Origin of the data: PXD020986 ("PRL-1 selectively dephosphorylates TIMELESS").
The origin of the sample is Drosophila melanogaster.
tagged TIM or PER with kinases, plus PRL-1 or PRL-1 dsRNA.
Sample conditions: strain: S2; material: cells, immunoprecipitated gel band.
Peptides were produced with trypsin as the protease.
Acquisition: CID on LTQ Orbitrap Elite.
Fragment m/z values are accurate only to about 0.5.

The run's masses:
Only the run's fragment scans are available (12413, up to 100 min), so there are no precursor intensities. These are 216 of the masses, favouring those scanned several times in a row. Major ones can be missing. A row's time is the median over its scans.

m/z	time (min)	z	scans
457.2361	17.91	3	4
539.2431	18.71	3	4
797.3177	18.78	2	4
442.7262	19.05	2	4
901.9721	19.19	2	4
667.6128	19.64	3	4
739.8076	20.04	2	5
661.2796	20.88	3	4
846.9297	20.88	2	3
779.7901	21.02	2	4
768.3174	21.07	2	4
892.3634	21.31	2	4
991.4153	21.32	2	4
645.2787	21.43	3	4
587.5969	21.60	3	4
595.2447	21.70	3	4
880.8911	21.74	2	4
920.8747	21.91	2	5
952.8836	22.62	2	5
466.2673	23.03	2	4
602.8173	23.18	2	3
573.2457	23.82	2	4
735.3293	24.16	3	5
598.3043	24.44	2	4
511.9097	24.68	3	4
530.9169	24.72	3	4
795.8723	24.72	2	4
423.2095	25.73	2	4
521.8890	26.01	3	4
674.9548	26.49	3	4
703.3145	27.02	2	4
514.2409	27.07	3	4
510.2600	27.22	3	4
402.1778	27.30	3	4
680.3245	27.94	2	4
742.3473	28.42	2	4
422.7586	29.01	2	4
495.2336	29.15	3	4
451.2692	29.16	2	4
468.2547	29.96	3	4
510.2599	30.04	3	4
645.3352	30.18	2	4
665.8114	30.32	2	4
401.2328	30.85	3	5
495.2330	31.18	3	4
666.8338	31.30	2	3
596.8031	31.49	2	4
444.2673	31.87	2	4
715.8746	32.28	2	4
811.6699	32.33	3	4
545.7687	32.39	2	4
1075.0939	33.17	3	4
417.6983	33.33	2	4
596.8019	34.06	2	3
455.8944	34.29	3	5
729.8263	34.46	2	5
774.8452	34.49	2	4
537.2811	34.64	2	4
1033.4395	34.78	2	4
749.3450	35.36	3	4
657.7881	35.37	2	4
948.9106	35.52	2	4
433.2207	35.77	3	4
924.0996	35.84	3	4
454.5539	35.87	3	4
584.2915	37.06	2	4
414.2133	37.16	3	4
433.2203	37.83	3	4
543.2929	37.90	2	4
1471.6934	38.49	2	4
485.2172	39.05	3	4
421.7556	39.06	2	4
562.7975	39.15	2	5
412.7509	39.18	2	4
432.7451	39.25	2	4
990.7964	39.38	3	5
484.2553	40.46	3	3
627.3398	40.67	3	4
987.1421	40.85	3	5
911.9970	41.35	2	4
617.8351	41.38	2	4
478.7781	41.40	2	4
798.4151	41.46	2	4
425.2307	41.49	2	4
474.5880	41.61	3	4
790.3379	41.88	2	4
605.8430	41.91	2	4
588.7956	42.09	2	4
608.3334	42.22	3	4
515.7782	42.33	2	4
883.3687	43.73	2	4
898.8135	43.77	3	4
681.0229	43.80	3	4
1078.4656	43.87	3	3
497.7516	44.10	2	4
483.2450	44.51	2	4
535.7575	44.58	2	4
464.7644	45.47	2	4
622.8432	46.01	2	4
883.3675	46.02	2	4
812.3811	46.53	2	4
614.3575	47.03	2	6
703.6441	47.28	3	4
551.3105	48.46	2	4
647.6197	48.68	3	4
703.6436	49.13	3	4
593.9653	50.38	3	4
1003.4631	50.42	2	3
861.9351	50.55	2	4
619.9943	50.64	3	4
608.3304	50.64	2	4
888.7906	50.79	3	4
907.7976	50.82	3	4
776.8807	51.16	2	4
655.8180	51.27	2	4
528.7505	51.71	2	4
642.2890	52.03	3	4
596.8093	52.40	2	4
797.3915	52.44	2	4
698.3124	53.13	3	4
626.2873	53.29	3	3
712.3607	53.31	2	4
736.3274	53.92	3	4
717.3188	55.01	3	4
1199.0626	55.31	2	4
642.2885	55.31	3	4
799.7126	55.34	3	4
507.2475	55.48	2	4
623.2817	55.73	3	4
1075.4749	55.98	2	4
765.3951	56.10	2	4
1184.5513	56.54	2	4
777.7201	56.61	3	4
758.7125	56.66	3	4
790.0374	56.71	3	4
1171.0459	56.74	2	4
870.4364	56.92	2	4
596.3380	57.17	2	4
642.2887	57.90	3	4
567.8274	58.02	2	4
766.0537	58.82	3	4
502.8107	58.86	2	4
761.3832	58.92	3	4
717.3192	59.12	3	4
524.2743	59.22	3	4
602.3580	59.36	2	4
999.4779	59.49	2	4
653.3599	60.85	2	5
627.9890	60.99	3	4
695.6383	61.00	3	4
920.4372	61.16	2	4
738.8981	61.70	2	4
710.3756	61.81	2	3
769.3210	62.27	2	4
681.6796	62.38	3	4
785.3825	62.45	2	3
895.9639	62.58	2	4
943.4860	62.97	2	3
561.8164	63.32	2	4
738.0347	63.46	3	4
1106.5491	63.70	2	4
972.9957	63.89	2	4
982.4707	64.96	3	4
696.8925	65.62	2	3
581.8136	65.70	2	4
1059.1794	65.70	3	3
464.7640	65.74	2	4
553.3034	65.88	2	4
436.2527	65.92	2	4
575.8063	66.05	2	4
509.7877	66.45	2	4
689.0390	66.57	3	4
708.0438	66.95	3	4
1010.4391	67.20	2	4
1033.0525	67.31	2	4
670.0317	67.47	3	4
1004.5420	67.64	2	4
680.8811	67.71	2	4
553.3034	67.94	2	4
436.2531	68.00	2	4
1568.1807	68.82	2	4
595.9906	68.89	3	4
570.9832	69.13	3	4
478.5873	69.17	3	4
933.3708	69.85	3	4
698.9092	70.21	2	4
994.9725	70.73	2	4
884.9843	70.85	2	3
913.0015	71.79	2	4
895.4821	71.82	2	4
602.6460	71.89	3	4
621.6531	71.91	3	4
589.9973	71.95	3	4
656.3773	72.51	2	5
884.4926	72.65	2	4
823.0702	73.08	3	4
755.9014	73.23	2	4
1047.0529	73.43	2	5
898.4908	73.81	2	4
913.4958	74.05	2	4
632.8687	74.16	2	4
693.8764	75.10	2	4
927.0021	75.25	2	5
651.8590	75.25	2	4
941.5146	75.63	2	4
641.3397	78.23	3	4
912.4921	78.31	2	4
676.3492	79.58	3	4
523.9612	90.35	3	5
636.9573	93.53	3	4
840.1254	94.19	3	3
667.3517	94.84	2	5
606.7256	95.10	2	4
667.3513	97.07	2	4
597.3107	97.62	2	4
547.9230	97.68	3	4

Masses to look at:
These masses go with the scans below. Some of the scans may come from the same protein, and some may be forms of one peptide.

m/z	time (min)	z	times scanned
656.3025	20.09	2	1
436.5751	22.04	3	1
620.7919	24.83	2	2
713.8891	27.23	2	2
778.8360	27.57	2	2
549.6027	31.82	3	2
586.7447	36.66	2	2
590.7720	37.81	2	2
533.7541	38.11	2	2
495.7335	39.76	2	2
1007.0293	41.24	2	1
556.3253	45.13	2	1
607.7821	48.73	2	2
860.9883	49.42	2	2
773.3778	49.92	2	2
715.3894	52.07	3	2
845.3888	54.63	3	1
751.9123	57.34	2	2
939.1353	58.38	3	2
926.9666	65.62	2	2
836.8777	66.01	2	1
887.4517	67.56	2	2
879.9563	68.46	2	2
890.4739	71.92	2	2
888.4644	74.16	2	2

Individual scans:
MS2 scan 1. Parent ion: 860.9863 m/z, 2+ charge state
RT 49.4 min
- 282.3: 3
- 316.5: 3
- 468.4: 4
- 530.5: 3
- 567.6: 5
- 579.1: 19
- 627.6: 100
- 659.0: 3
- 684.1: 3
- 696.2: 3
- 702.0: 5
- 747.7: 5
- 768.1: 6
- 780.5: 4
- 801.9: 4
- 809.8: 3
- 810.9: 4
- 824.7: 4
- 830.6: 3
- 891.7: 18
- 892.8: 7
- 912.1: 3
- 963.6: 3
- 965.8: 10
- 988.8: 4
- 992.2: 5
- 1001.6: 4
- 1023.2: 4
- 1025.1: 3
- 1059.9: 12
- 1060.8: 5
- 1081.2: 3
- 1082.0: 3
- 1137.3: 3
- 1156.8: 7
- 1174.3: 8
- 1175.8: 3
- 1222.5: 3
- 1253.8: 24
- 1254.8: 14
Fragment annotation: y5 at 567.6 | y8 +PVQ at 891.7 | y10 +PA at 1059.9 | y10^2 at 530.5 | y11 +P at 1156.8 | y11^2 at 579.1 | y12 +P at 1253.8 | y12^2 at 627.6 | y15^2 +PLA at 768.1 | b5 at 468.4 | b9 at 830.6 | y8 M+1 at 892.8 | y10 M+1 at 1060.8 | y12 M+1 at 1254.8
Leading candidate: VSPLAPPPAPVQPPTPR
Estimated confidence: high, 90%
Protein: Polychaetoid, isoform O (pyd, A0A0B4K6Y7)

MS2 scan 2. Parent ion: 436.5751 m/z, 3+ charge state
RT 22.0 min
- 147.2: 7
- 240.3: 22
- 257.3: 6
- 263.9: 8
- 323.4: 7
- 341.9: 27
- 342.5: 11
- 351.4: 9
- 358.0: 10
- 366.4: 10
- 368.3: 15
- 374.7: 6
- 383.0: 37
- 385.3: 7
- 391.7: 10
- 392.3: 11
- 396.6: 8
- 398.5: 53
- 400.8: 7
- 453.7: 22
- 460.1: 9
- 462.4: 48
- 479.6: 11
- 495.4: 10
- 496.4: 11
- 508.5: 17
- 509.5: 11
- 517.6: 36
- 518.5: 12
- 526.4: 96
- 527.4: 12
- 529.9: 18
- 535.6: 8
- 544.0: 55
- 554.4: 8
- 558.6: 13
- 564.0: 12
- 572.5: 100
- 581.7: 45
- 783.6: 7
Fragment annotation: y1 +K at 147.2 | y6^2 at 263.9 | y7^2 +R at 341.9 | y8^2 +L at 398.5 | y9^2 +Q at 462.4 | y10^3 +Q at 351.4 | b3 +QQQ at 385.3 | b6^2 +QLR at 391.7 | b9^2 +PGP at 517.6 | b11^2 +AG at 581.7 | b4-H2O at 495.4 | b9-H2O^2 at 508.5 | b10-H2O^2 at 544.0 | b11-H2O^2 at 572.5 | y10^2 or y6 at 526.4
Leading candidate: QQQQLRPGPAGK
Estimated confidence: very high, 99%
Protein: Trithorax group protein osa (osa, Q8IN94)

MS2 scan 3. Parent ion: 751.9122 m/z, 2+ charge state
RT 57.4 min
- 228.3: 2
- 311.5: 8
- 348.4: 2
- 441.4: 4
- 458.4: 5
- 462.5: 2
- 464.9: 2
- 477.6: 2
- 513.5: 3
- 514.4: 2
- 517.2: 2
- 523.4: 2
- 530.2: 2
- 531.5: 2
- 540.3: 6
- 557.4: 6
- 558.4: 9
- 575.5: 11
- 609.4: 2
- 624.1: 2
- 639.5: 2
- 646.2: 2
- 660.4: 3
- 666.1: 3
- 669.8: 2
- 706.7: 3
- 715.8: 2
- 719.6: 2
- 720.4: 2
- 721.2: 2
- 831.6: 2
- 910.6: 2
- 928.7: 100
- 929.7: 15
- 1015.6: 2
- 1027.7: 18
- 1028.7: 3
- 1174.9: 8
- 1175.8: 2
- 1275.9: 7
Fragment annotation: y5 at 531.5 | y6 +E at 660.4 | y9 +PGN at 928.7 | y10 +V at 1027.7 | y11 +F at 1174.9 | y12 +T at 1275.9 | b2 +NL at 228.3 | b5 +TFV at 575.5 | y5-H2O at 513.5 | b3-H2O at 311.5 | b4-H2O at 458.4 | b5-H2O at 557.4 | b5-NH3 at 558.4 | y9 M+1 at 929.7 | y10 M+1 at 1028.7 | y11 M+1 at 1175.8
Leading candidate: NLTFVPGNETVLAK
Estimated confidence: very high, 99%
Protein: Trithorax group protein osa (osa, Q8IN94)

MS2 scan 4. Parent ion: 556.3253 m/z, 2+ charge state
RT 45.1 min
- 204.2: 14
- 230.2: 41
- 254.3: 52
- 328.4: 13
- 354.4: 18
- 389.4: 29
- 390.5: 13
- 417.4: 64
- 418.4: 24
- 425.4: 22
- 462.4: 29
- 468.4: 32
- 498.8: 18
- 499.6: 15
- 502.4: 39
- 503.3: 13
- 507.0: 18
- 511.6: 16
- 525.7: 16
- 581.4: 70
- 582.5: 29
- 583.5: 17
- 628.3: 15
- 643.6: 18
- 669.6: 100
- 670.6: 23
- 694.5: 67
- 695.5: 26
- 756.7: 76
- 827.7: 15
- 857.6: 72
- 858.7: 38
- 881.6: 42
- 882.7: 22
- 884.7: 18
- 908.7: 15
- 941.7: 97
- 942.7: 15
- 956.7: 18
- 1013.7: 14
Fragment annotation: y2 +GK at 204.2 | y7 at 669.6 | y8 +S at 756.7 | y9 +A at 827.7 | y10 +G at 884.7 | y11 +G at 941.7 | y12^2 +A at 507.0 | b11 at 908.7 | b6-H2O at 425.4 | a5 at 328.4 | y7 M+1 at 670.6 | y11 M+1 at 942.7
Leading candidate: VAGGASPAALIGK
Estimated confidence: very high, 99%
Protein: La-related protein Larp4B (Larp4B, Q9I7T7)

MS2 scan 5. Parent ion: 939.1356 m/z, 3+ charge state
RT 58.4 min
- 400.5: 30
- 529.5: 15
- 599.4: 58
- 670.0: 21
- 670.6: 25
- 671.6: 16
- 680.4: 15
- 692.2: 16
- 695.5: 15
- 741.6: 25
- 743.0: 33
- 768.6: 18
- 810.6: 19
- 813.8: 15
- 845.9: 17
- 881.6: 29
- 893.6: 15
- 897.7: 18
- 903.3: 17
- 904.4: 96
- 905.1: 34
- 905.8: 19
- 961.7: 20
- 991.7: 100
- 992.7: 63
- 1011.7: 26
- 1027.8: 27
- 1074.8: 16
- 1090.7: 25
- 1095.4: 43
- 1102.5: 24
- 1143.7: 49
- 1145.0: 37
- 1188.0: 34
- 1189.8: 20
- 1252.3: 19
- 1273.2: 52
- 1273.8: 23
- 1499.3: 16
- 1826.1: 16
Fragment annotation: y3 +QPR at 400.5 | y5 +AQ at 599.4 | y6 +A at 670.6 | y7 +A at 741.6 | y9 +SY at 991.7 | y10 +V at 1090.7 | y22^2 at 1074.8 | b9 at 881.6 | b11 +FD at 1143.7 | b25^2 at 1145.0 | b10-NH3 at 1011.7 | b17-H2O^2 at 768.6 | y8 or b20-H2O^2 at 904.4 | y9 M+1 at 992.7
Leading candidate: LTSPPTANVFDPAGAGGATVSYAAAQQPR
Estimated confidence: high, 90%
Protein: La-related protein Larp4B (Larp4B, Q9I7T7)

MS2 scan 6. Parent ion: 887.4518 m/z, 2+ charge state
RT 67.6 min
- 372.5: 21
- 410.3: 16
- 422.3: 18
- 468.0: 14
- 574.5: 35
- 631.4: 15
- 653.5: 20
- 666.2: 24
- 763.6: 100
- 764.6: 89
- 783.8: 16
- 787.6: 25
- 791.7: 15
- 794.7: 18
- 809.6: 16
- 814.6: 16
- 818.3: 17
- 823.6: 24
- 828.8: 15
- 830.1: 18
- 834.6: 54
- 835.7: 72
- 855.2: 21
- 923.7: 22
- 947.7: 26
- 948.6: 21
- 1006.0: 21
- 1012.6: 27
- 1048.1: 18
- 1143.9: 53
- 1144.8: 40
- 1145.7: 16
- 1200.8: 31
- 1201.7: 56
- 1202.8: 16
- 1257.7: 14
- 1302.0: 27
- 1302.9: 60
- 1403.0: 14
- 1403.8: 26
Fragment annotation: y3 +PQK at 372.5 | y6 +PFF at 763.6 | y7 +A at 834.6 | y8 +I at 947.7 | y10 +PV at 1143.9 | y11 +G at 1200.8 | y12 +T at 1302.0 | b5 at 574.5 | b6 +G at 631.4 | b13 at 1403.0 | b8-H2O at 809.6 | y10 M+1 at 1144.8
Leading candidate: EDEVTGPVIAPFFPQK
Estimated confidence: very high, 99%
Protein: U5 small nuclear ribonucleoprotein 200 kDa helicase (Brr2, Q9VUV9)

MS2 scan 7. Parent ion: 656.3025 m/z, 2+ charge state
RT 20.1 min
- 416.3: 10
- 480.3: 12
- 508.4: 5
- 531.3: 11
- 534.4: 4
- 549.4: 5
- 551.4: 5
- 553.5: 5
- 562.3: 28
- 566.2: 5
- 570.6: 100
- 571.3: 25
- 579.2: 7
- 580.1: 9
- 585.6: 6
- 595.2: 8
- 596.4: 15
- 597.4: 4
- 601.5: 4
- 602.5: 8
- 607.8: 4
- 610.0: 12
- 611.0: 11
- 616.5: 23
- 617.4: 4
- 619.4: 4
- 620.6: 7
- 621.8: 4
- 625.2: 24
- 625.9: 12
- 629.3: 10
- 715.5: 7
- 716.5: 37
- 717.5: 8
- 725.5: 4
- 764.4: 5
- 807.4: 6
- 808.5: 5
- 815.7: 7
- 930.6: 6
Fragment annotation: y4 at 416.3 | y5 +N(deam) at 531.3 | y6 +A at 602.5 | y8 +GG at 716.5 | y12^2 at 570.6 | b6 at 596.4 | b5-NH3 at 480.3 | b9-NH3 at 764.4 | b6 M+1 at 597.4 | y8 M+1 at 717.5
Leading candidate: GNPNNVGGAN(deam)SGPR
Estimated confidence: high, 85%
Protein: La-related protein Larp4B (Larp4B, Q9I7T7)

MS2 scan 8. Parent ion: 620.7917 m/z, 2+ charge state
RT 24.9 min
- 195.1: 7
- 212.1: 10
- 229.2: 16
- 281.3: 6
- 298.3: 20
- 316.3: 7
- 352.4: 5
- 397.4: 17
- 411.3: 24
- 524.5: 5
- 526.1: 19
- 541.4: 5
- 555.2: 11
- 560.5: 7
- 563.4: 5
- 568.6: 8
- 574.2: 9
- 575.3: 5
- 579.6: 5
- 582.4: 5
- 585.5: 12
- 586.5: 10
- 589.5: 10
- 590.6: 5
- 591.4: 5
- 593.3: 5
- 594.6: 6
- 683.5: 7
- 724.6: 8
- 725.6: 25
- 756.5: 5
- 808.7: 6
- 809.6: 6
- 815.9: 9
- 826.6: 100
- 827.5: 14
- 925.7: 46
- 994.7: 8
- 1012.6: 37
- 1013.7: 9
Fragment annotation: y3 +YTK at 411.3 | y4 +D at 526.1 | y6 +QA at 725.6 | y7 +T at 826.6 | y8 +V at 925.7 | y9 +S at 1012.6 | b2 +NN at 229.2 | b3 +S at 316.3 | y5-H2O at 579.6 | y7-H2O at 808.7 | y7-NH3 at 809.6 | y9-H2O at 994.7 | y10-H2O^2 at 555.2 | b2-NH3 at 212.1 | b3-H2O at 298.3 | b4-H2O at 397.4 | y7 M+1 at 827.5 | y9 M+1 at 1013.7
Leading candidate: NNSVTQADYTK
Estimated confidence: very high, 99%
Protein: Polychaetoid, isoform O (pyd, A0A0B4K6Y7)

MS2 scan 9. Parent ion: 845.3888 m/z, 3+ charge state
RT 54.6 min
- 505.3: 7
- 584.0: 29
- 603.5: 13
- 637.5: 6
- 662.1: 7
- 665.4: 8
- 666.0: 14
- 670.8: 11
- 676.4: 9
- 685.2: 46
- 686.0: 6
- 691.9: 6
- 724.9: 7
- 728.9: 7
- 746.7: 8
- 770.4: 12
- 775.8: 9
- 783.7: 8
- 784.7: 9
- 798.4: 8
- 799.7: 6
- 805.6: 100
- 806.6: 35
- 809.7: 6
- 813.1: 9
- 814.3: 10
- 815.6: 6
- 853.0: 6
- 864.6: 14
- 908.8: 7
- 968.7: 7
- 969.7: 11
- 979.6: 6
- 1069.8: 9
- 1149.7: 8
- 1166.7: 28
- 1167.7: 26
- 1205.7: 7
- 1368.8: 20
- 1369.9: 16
Fragment annotation: y5 at 637.5 | y7 +PA at 805.6 | y8 +Y at 968.7 | y9 +T at 1069.8 | y10 +P at 1166.7 | y10^2 at 584.0 | y11^2 +Y at 665.4 | b7 at 864.6 | b10 +PDE at 1205.7 | b10^2 at 603.5 | b11 +Y at 1368.8 | b11^2 at 685.2 | y10-NH3 at 1149.7 | y7 M+1 at 806.6 | y10 M+1 at 1167.7 | b11 M+1 at 1369.9
Leading candidate: GVQRPYYPDEYPTYPAGFEER
Estimated confidence: high, 90%
Protein: Polychaetoid, isoform O (pyd, A0A0B4K6Y7)

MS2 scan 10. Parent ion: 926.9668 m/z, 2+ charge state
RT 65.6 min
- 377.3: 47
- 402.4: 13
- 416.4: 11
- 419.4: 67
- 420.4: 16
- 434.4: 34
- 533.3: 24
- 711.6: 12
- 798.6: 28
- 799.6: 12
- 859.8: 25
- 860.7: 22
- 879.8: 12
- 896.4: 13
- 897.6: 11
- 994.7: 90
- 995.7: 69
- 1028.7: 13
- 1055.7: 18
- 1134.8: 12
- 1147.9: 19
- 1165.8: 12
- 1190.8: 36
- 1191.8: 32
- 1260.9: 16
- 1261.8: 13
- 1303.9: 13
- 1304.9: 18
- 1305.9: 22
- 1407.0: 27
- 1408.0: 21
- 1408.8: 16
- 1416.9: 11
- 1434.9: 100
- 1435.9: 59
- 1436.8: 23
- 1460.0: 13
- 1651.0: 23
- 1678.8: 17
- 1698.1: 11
Fragment annotation: y3 +PFR at 419.4 | y4 +N at 533.3 | y7 +FQA at 879.8 | y10 +NAT at 1165.8 | y12 +QL at 1407.0 | b13 at 1434.9 | b15 +PF at 1678.8 | y3-NH3 at 402.4 | b12-NH3 at 1303.9 | b13-H2O at 1416.9 | a15 at 1651.0 | y3 M+1 at 420.4 | y12 M+1 at 1408.0 | b13 M+1 at 1435.9
Leading candidate: IFADQLNATFQANPFR
Estimated confidence: low, 55%
Protein: Ionotropic receptor 48c (Ir48c, A1Z8P2), if the peptide is right

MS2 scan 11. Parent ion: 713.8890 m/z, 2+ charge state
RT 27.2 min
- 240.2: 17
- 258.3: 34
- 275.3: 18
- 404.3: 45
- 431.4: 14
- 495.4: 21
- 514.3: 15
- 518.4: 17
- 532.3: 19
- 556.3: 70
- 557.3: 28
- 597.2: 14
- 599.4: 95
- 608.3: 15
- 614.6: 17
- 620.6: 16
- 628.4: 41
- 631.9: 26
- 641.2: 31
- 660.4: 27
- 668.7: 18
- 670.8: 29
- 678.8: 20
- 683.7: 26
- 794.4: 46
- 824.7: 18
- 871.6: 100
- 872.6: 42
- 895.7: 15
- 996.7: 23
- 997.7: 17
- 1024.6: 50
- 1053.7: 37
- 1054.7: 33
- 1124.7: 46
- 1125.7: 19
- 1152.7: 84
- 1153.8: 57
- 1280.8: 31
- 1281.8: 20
Fragment annotation: y2 +QK at 275.3 | y4 +GV at 431.4 | y9 at 871.6 | b5 at 556.3 | b8 +PGN at 824.7 | b9 +A at 895.7 | b10 +T at 996.7 | b11 +G at 1053.7 | b12 +V at 1152.7 | b13 +Q at 1280.8 | b13^2 at 641.2 | y2-NH3 at 258.3 | y10^2 or y5-H2O at 514.3 | b5 M+1 at 557.3 | y9 M+1 at 872.6 | b10 M+1 at 997.7 | b12 M+1 at 1153.8 | b13 M+1 at 1281.8
Leading candidate: TANLRPGNATGVQK
Estimated confidence: very high, 99%
Protein: LD23647p (Dmel\CG5787, Q9VK59)

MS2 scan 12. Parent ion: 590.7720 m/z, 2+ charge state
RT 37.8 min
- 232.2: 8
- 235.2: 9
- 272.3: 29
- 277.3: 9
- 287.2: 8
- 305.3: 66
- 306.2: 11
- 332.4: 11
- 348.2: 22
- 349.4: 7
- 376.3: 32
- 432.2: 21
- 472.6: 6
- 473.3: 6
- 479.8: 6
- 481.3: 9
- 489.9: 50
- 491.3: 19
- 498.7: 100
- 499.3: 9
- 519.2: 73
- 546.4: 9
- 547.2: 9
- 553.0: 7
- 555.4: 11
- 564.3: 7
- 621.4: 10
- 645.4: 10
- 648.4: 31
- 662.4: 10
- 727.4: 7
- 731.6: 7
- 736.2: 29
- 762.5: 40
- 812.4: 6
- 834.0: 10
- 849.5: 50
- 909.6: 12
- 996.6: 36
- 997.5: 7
Fragment annotation: y2 +PR at 272.3 | y3 +C(cam) at 432.2 | y4 +S at 519.2 | y5 +E at 648.4 | y6 +N at 762.5 | y7 +S at 849.5 | y8 +F at 996.6 | y8^2 at 498.7 | y9^2 +L at 555.4 | b3 +ALF at 332.4 | b6 +SNE at 662.4 | b8 +SC(cam) at 909.6 | y8-H2O^2 at 489.9 | y9-H2O^2 at 546.4 | b6-NH3 at 645.4 | b7-H2O at 731.6 | y8 M+1 at 997.5
Leading candidate: ALFSNESC(cam)PR
Estimated confidence: very high, 99%
Protein: La-related protein Larp4B (Larp4B, Q9I7T7)

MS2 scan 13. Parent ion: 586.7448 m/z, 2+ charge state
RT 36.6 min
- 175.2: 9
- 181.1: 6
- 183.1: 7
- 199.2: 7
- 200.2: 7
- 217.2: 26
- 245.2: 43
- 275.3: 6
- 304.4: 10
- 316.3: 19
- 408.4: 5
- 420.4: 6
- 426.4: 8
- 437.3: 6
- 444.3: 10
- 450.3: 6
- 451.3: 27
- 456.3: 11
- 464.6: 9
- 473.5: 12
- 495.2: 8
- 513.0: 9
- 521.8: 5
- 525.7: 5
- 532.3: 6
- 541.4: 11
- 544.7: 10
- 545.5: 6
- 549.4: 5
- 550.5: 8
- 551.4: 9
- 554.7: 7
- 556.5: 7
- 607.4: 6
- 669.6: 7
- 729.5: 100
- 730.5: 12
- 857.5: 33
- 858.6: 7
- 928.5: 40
Fragment annotation: y1 +R at 175.2 | y2 +E at 304.4 | y3 +F at 451.3 | y5 +YD at 729.5 | y6 +Q at 857.5 | y7 +A at 928.5 | b2 +DE at 245.2 | b3 +A at 316.3 | b4 +Q at 444.3 | b5 +Y at 607.4 | y4-NH3 at 549.4 | y6-H2O^2 at 420.4 | b4-H2O at 426.4 | a2 at 217.2 | y5 M+1 at 730.5 | y6 M+1 at 858.6
Leading candidate: DEAQYDFER
Estimated confidence: very high, 99%
Protein: U5 small nuclear ribonucleoprotein 200 kDa helicase (Brr2, Q9VUV9)

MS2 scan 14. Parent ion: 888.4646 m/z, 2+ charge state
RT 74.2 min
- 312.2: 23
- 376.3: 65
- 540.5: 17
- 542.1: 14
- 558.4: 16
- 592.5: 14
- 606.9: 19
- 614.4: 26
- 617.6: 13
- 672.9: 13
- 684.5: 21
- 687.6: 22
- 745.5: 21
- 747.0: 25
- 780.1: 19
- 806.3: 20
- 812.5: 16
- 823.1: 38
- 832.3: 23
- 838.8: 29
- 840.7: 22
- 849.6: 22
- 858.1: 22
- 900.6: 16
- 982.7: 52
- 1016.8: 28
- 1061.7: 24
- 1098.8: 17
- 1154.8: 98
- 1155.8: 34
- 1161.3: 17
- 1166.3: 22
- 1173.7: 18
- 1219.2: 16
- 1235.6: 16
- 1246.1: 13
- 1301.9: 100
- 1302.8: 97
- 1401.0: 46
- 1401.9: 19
Fragment annotation: y10 at 982.7 | y12 +GD at 1154.8 | y13 +F at 1301.9 | y14 +V at 1401.0 | b3 +M(ox)DL at 376.3 | b10 at 1061.7 | b14 at 1401.9 | y11-H2O^2 at 540.5 | y16-H2O^2 at 806.3 | y12 M+1 at 1155.8 | y13 M+1 at 1302.8
Leading candidate: M(ox)DLVFGDPAVVVAAVEK
Estimated confidence: high, 90%
Protein: La-related protein Larp4B (Larp4B, Q9I7T7)

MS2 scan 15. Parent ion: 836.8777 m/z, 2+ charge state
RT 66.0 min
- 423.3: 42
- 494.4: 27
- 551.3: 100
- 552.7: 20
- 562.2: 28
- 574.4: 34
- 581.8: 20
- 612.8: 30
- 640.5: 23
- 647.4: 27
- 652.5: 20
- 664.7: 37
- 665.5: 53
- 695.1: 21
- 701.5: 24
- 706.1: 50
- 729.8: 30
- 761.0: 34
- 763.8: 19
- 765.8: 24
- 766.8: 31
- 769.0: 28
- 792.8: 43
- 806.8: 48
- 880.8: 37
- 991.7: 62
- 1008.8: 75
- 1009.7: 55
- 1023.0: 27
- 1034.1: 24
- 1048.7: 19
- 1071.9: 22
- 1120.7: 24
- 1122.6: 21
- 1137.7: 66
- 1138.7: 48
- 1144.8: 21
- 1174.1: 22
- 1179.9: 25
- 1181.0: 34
Fragment annotation: y4 at 494.4 | y5 +G at 551.3 | y6 +L at 664.7 | y7 +T at 765.8 | y8 +D at 880.8 | y9 +Q at 1008.8 | y10 +E at 1137.7 | y12^2 +C(cam)L at 706.1 | b3 +DM(ox)C(cam) at 423.3 | b5 +LE at 665.5 | b9 at 1122.6 | b10 +G at 1179.9 | y10-NH3 at 1120.7 | b5-H2O at 647.4 | y10 M+1 at 1138.7
Leading candidate: DM(ox)C(cam)LEQDTLGSFLK
Estimated confidence: very high, 99%
Protein: U5 small nuclear ribonucleoprotein 200 kDa helicase (Brr2, Q9VUV9)

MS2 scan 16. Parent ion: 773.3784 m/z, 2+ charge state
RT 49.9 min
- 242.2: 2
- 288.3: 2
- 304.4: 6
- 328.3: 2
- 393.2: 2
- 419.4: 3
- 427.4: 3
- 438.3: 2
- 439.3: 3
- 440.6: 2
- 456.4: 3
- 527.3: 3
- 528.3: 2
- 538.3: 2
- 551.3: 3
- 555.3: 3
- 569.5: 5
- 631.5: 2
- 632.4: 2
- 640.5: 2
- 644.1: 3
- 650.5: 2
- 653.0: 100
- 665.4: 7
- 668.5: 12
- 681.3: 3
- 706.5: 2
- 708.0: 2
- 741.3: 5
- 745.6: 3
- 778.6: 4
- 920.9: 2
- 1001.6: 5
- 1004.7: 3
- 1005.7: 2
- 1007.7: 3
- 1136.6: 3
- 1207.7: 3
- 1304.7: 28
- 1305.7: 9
Fragment annotation: y2 +ER at 304.4 | y3 +D at 419.4 | y5 +FV at 665.4 | y6 +I at 778.6 | y8 +ND at 1007.7 | y9 +E at 1136.6 | y10 +A at 1207.7 | y11 +P at 1304.7 | y11^2 at 653.0 | b2 +IQ at 242.2 | y12-H2O^2 at 708.0 | y11 M+1 at 1305.7
Leading candidate: IQPAENDIFVDER
Estimated confidence: very high, 99%
Protein: Trithorax group protein osa (osa, Q8IN94)

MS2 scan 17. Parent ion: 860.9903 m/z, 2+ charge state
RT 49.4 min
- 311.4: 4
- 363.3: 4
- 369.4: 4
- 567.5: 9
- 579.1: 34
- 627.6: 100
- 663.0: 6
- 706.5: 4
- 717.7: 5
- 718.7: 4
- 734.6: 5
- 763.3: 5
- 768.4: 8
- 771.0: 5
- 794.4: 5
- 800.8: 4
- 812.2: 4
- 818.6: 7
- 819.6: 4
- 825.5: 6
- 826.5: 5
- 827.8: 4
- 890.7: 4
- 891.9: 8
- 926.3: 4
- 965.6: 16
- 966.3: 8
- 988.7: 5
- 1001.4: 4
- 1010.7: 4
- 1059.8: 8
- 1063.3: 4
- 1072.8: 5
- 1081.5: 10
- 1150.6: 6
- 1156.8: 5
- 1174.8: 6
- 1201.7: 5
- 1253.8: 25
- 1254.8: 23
The same precursor as scan 1 and at about the same time. Shared peaks include that scan's y5, y8, y10, y11, y11^2, y12 and y12^2.
Fragment annotation: y5 at 567.5 | y8 +PVQ at 891.9 | y10 +PA at 1059.8 | y11 +P at 1156.8 | y11^2 at 579.1 | y12 +P at 1253.8 | y12^2 at 627.6 | y13^2 +A at 663.0 | a4 at 369.4 | y12 M+1 at 1254.8
Leading candidate: VSPLAPPPAPVQPPTPR
Estimated confidence: very high, 99%
Protein: Polychaetoid, isoform O (pyd, A0A0B4K6Y7)

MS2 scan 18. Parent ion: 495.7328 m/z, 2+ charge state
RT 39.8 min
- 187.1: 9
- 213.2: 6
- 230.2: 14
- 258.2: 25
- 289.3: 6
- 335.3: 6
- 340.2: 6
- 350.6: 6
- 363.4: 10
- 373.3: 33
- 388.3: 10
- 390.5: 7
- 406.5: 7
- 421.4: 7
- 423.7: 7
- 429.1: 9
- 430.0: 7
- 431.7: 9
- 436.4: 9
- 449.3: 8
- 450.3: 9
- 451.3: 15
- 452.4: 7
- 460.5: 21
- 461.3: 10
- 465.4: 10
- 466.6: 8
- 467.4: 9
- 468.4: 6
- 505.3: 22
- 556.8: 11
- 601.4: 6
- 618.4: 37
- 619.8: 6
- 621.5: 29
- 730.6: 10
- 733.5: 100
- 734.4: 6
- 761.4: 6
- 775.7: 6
Fragment annotation: y2 +NR at 289.3 | y3 +T at 390.5 | y4 +D at 505.3 | y5 +I at 618.4 | y6 +D at 733.5 | y7^2 +W at 460.5 | b2 +AW at 258.2 | b3 +D at 373.3 | a2 at 230.2 | y6 M+1 at 734.4
Leading candidate: AWDIDTNR
Estimated confidence: very high, 99%
Protein: Trithorax group protein osa (osa, Q8IN94)

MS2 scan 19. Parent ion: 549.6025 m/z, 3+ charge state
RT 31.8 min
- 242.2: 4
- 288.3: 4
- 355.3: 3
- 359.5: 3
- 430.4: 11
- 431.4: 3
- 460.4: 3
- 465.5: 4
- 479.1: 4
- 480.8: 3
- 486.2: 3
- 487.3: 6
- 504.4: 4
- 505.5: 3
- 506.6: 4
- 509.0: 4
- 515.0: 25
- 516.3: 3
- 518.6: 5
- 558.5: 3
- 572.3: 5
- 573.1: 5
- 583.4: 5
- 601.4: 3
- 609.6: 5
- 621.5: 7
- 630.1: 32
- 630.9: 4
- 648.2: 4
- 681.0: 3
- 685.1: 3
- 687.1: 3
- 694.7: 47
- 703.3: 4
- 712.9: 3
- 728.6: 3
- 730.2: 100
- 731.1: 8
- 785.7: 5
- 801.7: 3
Fragment annotation: y4 at 430.4 | y5 +Q at 558.5 | y8^2 +KDQ at 465.5 | y9^2 +V at 515.0 | y10^2 +D at 572.3 | y11^2 +D at 630.1 | y12^2 +E at 694.7 | y13^2 +A at 730.2 | b5-H2O at 486.2 | y4 M+1 at 431.4
Leading candidate: STAEDDVKDQQAIAR
Estimated confidence: very high, 99%
Protein: LD23647p (Dmel\CG5787, Q9VK59)

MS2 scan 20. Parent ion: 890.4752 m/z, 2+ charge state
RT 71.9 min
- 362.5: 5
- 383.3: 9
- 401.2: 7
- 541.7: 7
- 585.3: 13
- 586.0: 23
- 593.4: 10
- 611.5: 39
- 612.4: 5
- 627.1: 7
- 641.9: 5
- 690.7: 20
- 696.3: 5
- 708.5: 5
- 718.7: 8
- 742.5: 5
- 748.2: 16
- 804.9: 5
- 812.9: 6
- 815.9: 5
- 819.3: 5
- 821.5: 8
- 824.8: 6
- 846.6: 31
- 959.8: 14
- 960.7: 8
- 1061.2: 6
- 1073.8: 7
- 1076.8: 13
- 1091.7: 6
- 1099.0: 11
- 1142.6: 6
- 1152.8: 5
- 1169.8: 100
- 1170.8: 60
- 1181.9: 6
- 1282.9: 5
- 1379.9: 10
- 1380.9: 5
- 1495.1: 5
Fragment annotation: y4 at 362.5 | y8 at 846.6 | y9 +I at 959.8 | y11 +PI at 1169.8 | y11^2 at 585.3 | y12 +L at 1282.9 | y13 +P at 1379.9 | y13^2 at 690.7 | y14^2 +D at 748.2 | y15^2 +I at 804.9 | b4 at 401.2 | b6 +PL at 611.5 | b7 +P at 708.5 | b8 +I at 821.5 | y11-NH3 at 1152.8 | b4-H2O at 383.3 | b6-H2O at 593.4 | b6 M+1 at 612.4 | y9 M+1 at 960.7 | y11 M+1 at 1170.8 | y13 M+1 at 1380.9
Leading candidate: GDIDPLPIIQQVEAGSK
Estimated confidence: very high, 99%
Protein: Trithorax group protein osa (osa, Q8IN94)

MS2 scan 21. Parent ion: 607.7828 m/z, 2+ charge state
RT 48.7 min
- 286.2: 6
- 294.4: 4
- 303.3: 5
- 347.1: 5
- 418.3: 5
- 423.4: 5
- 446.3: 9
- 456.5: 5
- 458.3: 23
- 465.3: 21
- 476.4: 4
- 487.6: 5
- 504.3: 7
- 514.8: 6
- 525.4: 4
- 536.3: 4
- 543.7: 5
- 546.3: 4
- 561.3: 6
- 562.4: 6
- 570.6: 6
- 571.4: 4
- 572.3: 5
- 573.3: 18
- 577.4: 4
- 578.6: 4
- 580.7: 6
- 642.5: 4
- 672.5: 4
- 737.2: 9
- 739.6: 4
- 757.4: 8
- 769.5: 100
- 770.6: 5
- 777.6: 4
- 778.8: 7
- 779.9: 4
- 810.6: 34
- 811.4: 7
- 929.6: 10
Fragment annotation: y3 +PWR at 458.3 | y4 +D at 573.3 | y5 +V at 672.5 | y6 +P at 769.5 | y7 +C(cam) at 929.6 | y7^2 at 465.3 | y9^2 +DV at 572.3 | b3 +ADV at 286.2 | b4 +C(cam) at 446.3 | b6 +PV at 642.5 | b7 +D at 757.4 | a4 at 418.3 | y6 M+1 at 770.6
Leading candidate: ADVC(cam)PVDPWR
Estimated confidence: very high, 99%
Protein: Trithorax group protein osa (osa, Q8IN94)

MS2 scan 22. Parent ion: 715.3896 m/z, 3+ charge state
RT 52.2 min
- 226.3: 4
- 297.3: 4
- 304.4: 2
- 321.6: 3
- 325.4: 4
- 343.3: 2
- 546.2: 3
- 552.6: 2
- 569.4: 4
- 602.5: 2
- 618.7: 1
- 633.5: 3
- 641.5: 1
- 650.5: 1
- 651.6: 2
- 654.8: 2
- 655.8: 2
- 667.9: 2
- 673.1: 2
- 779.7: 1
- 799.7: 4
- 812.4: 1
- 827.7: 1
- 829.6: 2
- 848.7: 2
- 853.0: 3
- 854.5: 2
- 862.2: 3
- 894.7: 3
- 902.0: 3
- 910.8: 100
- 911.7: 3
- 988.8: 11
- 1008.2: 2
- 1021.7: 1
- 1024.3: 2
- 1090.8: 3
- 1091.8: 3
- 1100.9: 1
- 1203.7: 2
Fragment annotation: y7 at 799.7 | y15^3 at 546.2 | y16^2 +S at 862.2 | y17^2 +P at 910.8 | y19^2 +GV at 988.8 | b3 +PAG at 226.3 | b4 +V at 325.4 | a4 at 297.3
Leading candidate: PAGVPSRPPNAPGFPVQISQK
Estimated confidence: high, 90%
Protein: LD23647p (Dmel\CG5787, Q9VK59)

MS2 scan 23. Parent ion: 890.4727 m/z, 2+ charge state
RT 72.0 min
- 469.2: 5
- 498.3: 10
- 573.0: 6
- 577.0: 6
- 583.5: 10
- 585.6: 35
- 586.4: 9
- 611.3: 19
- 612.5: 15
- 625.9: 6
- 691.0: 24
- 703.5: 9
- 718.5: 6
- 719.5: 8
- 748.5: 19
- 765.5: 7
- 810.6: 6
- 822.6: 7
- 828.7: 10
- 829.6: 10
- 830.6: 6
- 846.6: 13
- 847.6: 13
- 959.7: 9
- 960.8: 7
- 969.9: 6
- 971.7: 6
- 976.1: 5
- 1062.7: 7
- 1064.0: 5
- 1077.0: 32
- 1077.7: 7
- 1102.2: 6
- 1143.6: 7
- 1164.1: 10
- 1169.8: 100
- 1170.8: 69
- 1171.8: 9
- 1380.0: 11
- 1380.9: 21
The same precursor as scan 20 and at about the same time. The peaks in common include that scan's b6, y8, y9, y11, y11^2 and y13.
Fragment annotation: y7 at 718.5 | y8 +Q at 846.6 | y9 +I at 959.7 | y11 +PI at 1169.8 | y11^2 at 585.6 | y13 +PL at 1380.0 | b5 at 498.3 | b6 +L at 611.3 | b10 at 1062.7 | a6 at 583.5 | y11 M+1 at 1170.8
Leading candidate: GDIDPLPIIQQVEAGSK
Estimated confidence: high, 90%
Protein: Trithorax group protein osa (osa, Q8IN94)

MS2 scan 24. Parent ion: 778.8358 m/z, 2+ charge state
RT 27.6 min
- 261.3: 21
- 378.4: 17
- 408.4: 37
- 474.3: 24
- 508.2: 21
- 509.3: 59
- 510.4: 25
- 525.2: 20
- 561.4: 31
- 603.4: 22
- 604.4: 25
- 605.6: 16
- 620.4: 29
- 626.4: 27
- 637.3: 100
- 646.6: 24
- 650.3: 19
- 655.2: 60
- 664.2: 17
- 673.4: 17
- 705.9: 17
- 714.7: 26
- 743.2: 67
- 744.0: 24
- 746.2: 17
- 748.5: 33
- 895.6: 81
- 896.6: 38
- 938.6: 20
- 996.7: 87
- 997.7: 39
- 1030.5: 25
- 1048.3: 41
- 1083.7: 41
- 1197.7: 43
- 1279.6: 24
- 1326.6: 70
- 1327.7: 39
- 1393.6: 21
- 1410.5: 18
Fragment annotation: y2 +NK at 261.3 | y3 +F at 408.4 | y4 +T at 509.3 | y5 +Q at 637.3 | y7 +EE at 895.6 | y8 +T at 996.7 | y9 +S at 1083.7 | y10 +N at 1197.7 | y11 +E at 1326.6 | y11^2 at 664.2 | b4 at 474.3 | b5 +S at 561.4 | y5-NH3 at 620.4 | b9-H2O at 1030.5 | b11-NH3 at 1279.6 | b12-NH3 at 1393.6 | y4 M+1 at 510.4 | y7 M+1 at 896.6 | y8 M+1 at 997.7 | y11 M+1 at 1327.7
Leading candidate: TEENSTEEQTFNK
Estimated confidence: very high, 99%
Protein: Trithorax group protein osa (osa, Q8IN94)

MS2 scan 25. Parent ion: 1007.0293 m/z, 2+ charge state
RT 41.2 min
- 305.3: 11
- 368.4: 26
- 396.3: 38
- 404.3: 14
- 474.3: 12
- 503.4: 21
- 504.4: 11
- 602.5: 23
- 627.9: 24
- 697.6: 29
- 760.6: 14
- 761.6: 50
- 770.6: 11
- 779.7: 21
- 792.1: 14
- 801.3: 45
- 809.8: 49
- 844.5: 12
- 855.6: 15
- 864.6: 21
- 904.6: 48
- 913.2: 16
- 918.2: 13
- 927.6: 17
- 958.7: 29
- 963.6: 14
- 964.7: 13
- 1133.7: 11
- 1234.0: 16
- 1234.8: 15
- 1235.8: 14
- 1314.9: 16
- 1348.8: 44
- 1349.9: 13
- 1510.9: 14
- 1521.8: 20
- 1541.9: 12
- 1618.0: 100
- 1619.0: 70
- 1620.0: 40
Fragment annotation: y3 +SAK at 305.3 | y4 +V at 404.3 | y5 +V at 503.4 | y6 +V at 602.5 | y8 +SA at 760.6 | y10 +GS at 904.6 | y12 +TQ at 1133.7 | y14 +NT at 1348.8 | y17 +PAT at 1618.0 | y17^2 at 809.8 | y21^2 at 958.7 | b5 at 396.3 | b17 at 1510.9 | b11-H2O at 963.6 | a5 at 368.4 | y14 M+1 at 1349.9 | y17 M+1 at 1619.0
Leading candidate: PAGGLPATNTTQGSSAVVVSAK
Estimated confidence: very high, 99%
Protein: La-related protein Larp4B (Larp4B, Q9I7T7)

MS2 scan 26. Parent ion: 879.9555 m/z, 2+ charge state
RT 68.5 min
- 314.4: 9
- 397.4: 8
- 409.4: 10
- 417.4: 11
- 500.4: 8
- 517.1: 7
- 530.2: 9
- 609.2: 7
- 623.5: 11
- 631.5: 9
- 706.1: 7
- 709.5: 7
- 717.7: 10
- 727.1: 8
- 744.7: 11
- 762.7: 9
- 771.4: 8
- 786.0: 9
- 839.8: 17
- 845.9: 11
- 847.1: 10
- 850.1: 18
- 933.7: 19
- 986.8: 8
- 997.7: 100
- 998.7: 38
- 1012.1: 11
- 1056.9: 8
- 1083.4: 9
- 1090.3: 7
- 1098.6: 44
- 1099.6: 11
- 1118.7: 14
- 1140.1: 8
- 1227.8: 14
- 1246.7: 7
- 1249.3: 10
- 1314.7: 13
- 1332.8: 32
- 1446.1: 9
Fragment annotation: y5 at 623.5 | y8 +PNY at 997.7 | y9 +T at 1098.6 | y11 +SF at 1332.8 | b3 +SLL at 314.4 | b7 at 762.7 | y10-H2O at 1227.8 | y11-H2O at 1314.7 | b4-H2O at 409.4 | b7-H2O at 744.7 | b10-H2O at 1118.7 | y8 M+1 at 998.7 | y9 M+1 at 1099.6
Leading candidate: SLLLSFTPNYTM(ox)VTR
Estimated confidence: high, 90%
Protein: Trithorax group protein osa (osa, Q8IN94)

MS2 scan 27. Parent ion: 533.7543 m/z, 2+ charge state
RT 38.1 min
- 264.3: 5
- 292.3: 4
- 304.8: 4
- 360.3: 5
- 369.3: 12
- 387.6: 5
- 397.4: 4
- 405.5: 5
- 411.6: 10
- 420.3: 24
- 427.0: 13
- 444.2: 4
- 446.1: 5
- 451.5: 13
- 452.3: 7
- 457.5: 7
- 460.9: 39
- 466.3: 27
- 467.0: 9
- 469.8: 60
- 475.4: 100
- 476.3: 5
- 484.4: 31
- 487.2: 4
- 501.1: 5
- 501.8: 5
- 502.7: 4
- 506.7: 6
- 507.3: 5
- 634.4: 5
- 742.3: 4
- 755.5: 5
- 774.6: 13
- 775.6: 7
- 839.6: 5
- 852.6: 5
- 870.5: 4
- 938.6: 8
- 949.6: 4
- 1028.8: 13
Fragment annotation: none
Leading candidate: none found

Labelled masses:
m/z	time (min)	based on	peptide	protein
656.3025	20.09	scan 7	GNPNNVGGAN(deam)SGPR	Larp4B
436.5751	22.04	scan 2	QQQQLRPGPAGK	osa
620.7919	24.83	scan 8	NNSVTQADYTK	pyd
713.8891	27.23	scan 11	TANLRPGNATGVQK	LD23647p (Q9VK59)
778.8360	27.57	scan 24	TEENSTEEQTFNK	osa
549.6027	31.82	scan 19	STAEDDVKDQQAIAR	LD23647p (Q9VK59)
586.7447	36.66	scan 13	DEAQYDFER	Brr2
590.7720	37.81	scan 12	ALFSNESC(cam)PR	Larp4B
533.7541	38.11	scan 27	no label	-
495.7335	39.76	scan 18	AWDIDTNR	osa
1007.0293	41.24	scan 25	PAGGLPATNTTQGSSAVVVSAK	Larp4B
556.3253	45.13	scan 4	VAGGASPAALIGK	Larp4B
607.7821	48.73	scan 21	ADVC(cam)PVDPWR	osa
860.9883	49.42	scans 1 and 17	VSPLAPPPAPVQPPTPR	pyd
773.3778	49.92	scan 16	IQPAENDIFVDER	osa
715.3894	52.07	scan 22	PAGVPSRPPNAPGFPVQISQK	LD23647p (Q9VK59)
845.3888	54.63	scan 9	GVQRPYYPDEYPTYPAGFEER	pyd
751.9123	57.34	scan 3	NLTFVPGNETVLAK	osa
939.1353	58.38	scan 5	LTSPPTANVFDPAGAGGATVSYAAAQQPR	Larp4B
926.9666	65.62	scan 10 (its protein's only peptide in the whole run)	IFADQLNATFQANPFR (uncertain)	Ir48c, if the peptide is right (rests on one peptide)
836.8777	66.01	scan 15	DM(ox)C(cam)LEQDTLGSFLK	Brr2
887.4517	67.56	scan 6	EDEVTGPVIAPFFPQK	Brr2
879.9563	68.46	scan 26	SLLLSFTPNYTM(ox)VTR	osa
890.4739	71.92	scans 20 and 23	GDIDPLPIIQQVEAGSK	osa
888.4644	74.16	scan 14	M(ox)DLVFGDPAVVVAAVEK	Larp4B

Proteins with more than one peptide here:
- Scans 1, 8, 9 and 17: 3 peptides of Polychaetoid, isoform O (pyd, A0A0B4K6Y7). These scans cover residues 1378-1388, 1740-1760 and 2164-2180 of its 2395 residues.
- Scans 2, 3, 16, 18, 20, 21, 23, 24 and 26: 8 peptides of Trithorax group protein osa (osa, Q8IN94). These scans cover residues 1093-1109, 1797-1806, 1954-1968, 1975-1987, 1990-1997, 2063-2075, 2205-2218 and 2521-2532 of its 2716 residues.
- Scans 4, 5, 7, 12, 14 and 25: 6 peptides of La-related protein Larp4B (Larp4B, Q9I7T7). These scans cover residues 366-375, 439-467, 571-584, 1420-1436 and 1448-1482 of its 1531 residues.
- Scans 6, 13 and 15: 3 peptides of U5 small nuclear ribonucleoprotein 200 kDa helicase (Brr2, Q9VUV9). These scans cover residues 75-83, 740-753 and 2048-2063 of its 2142 residues.
- Scans 11, 19 and 22: 3 peptides of LD23647p (Dmel\CG5787, Q9VK59). These scans cover residues 510-523, 631-651 and 899-913 of its 950 residues.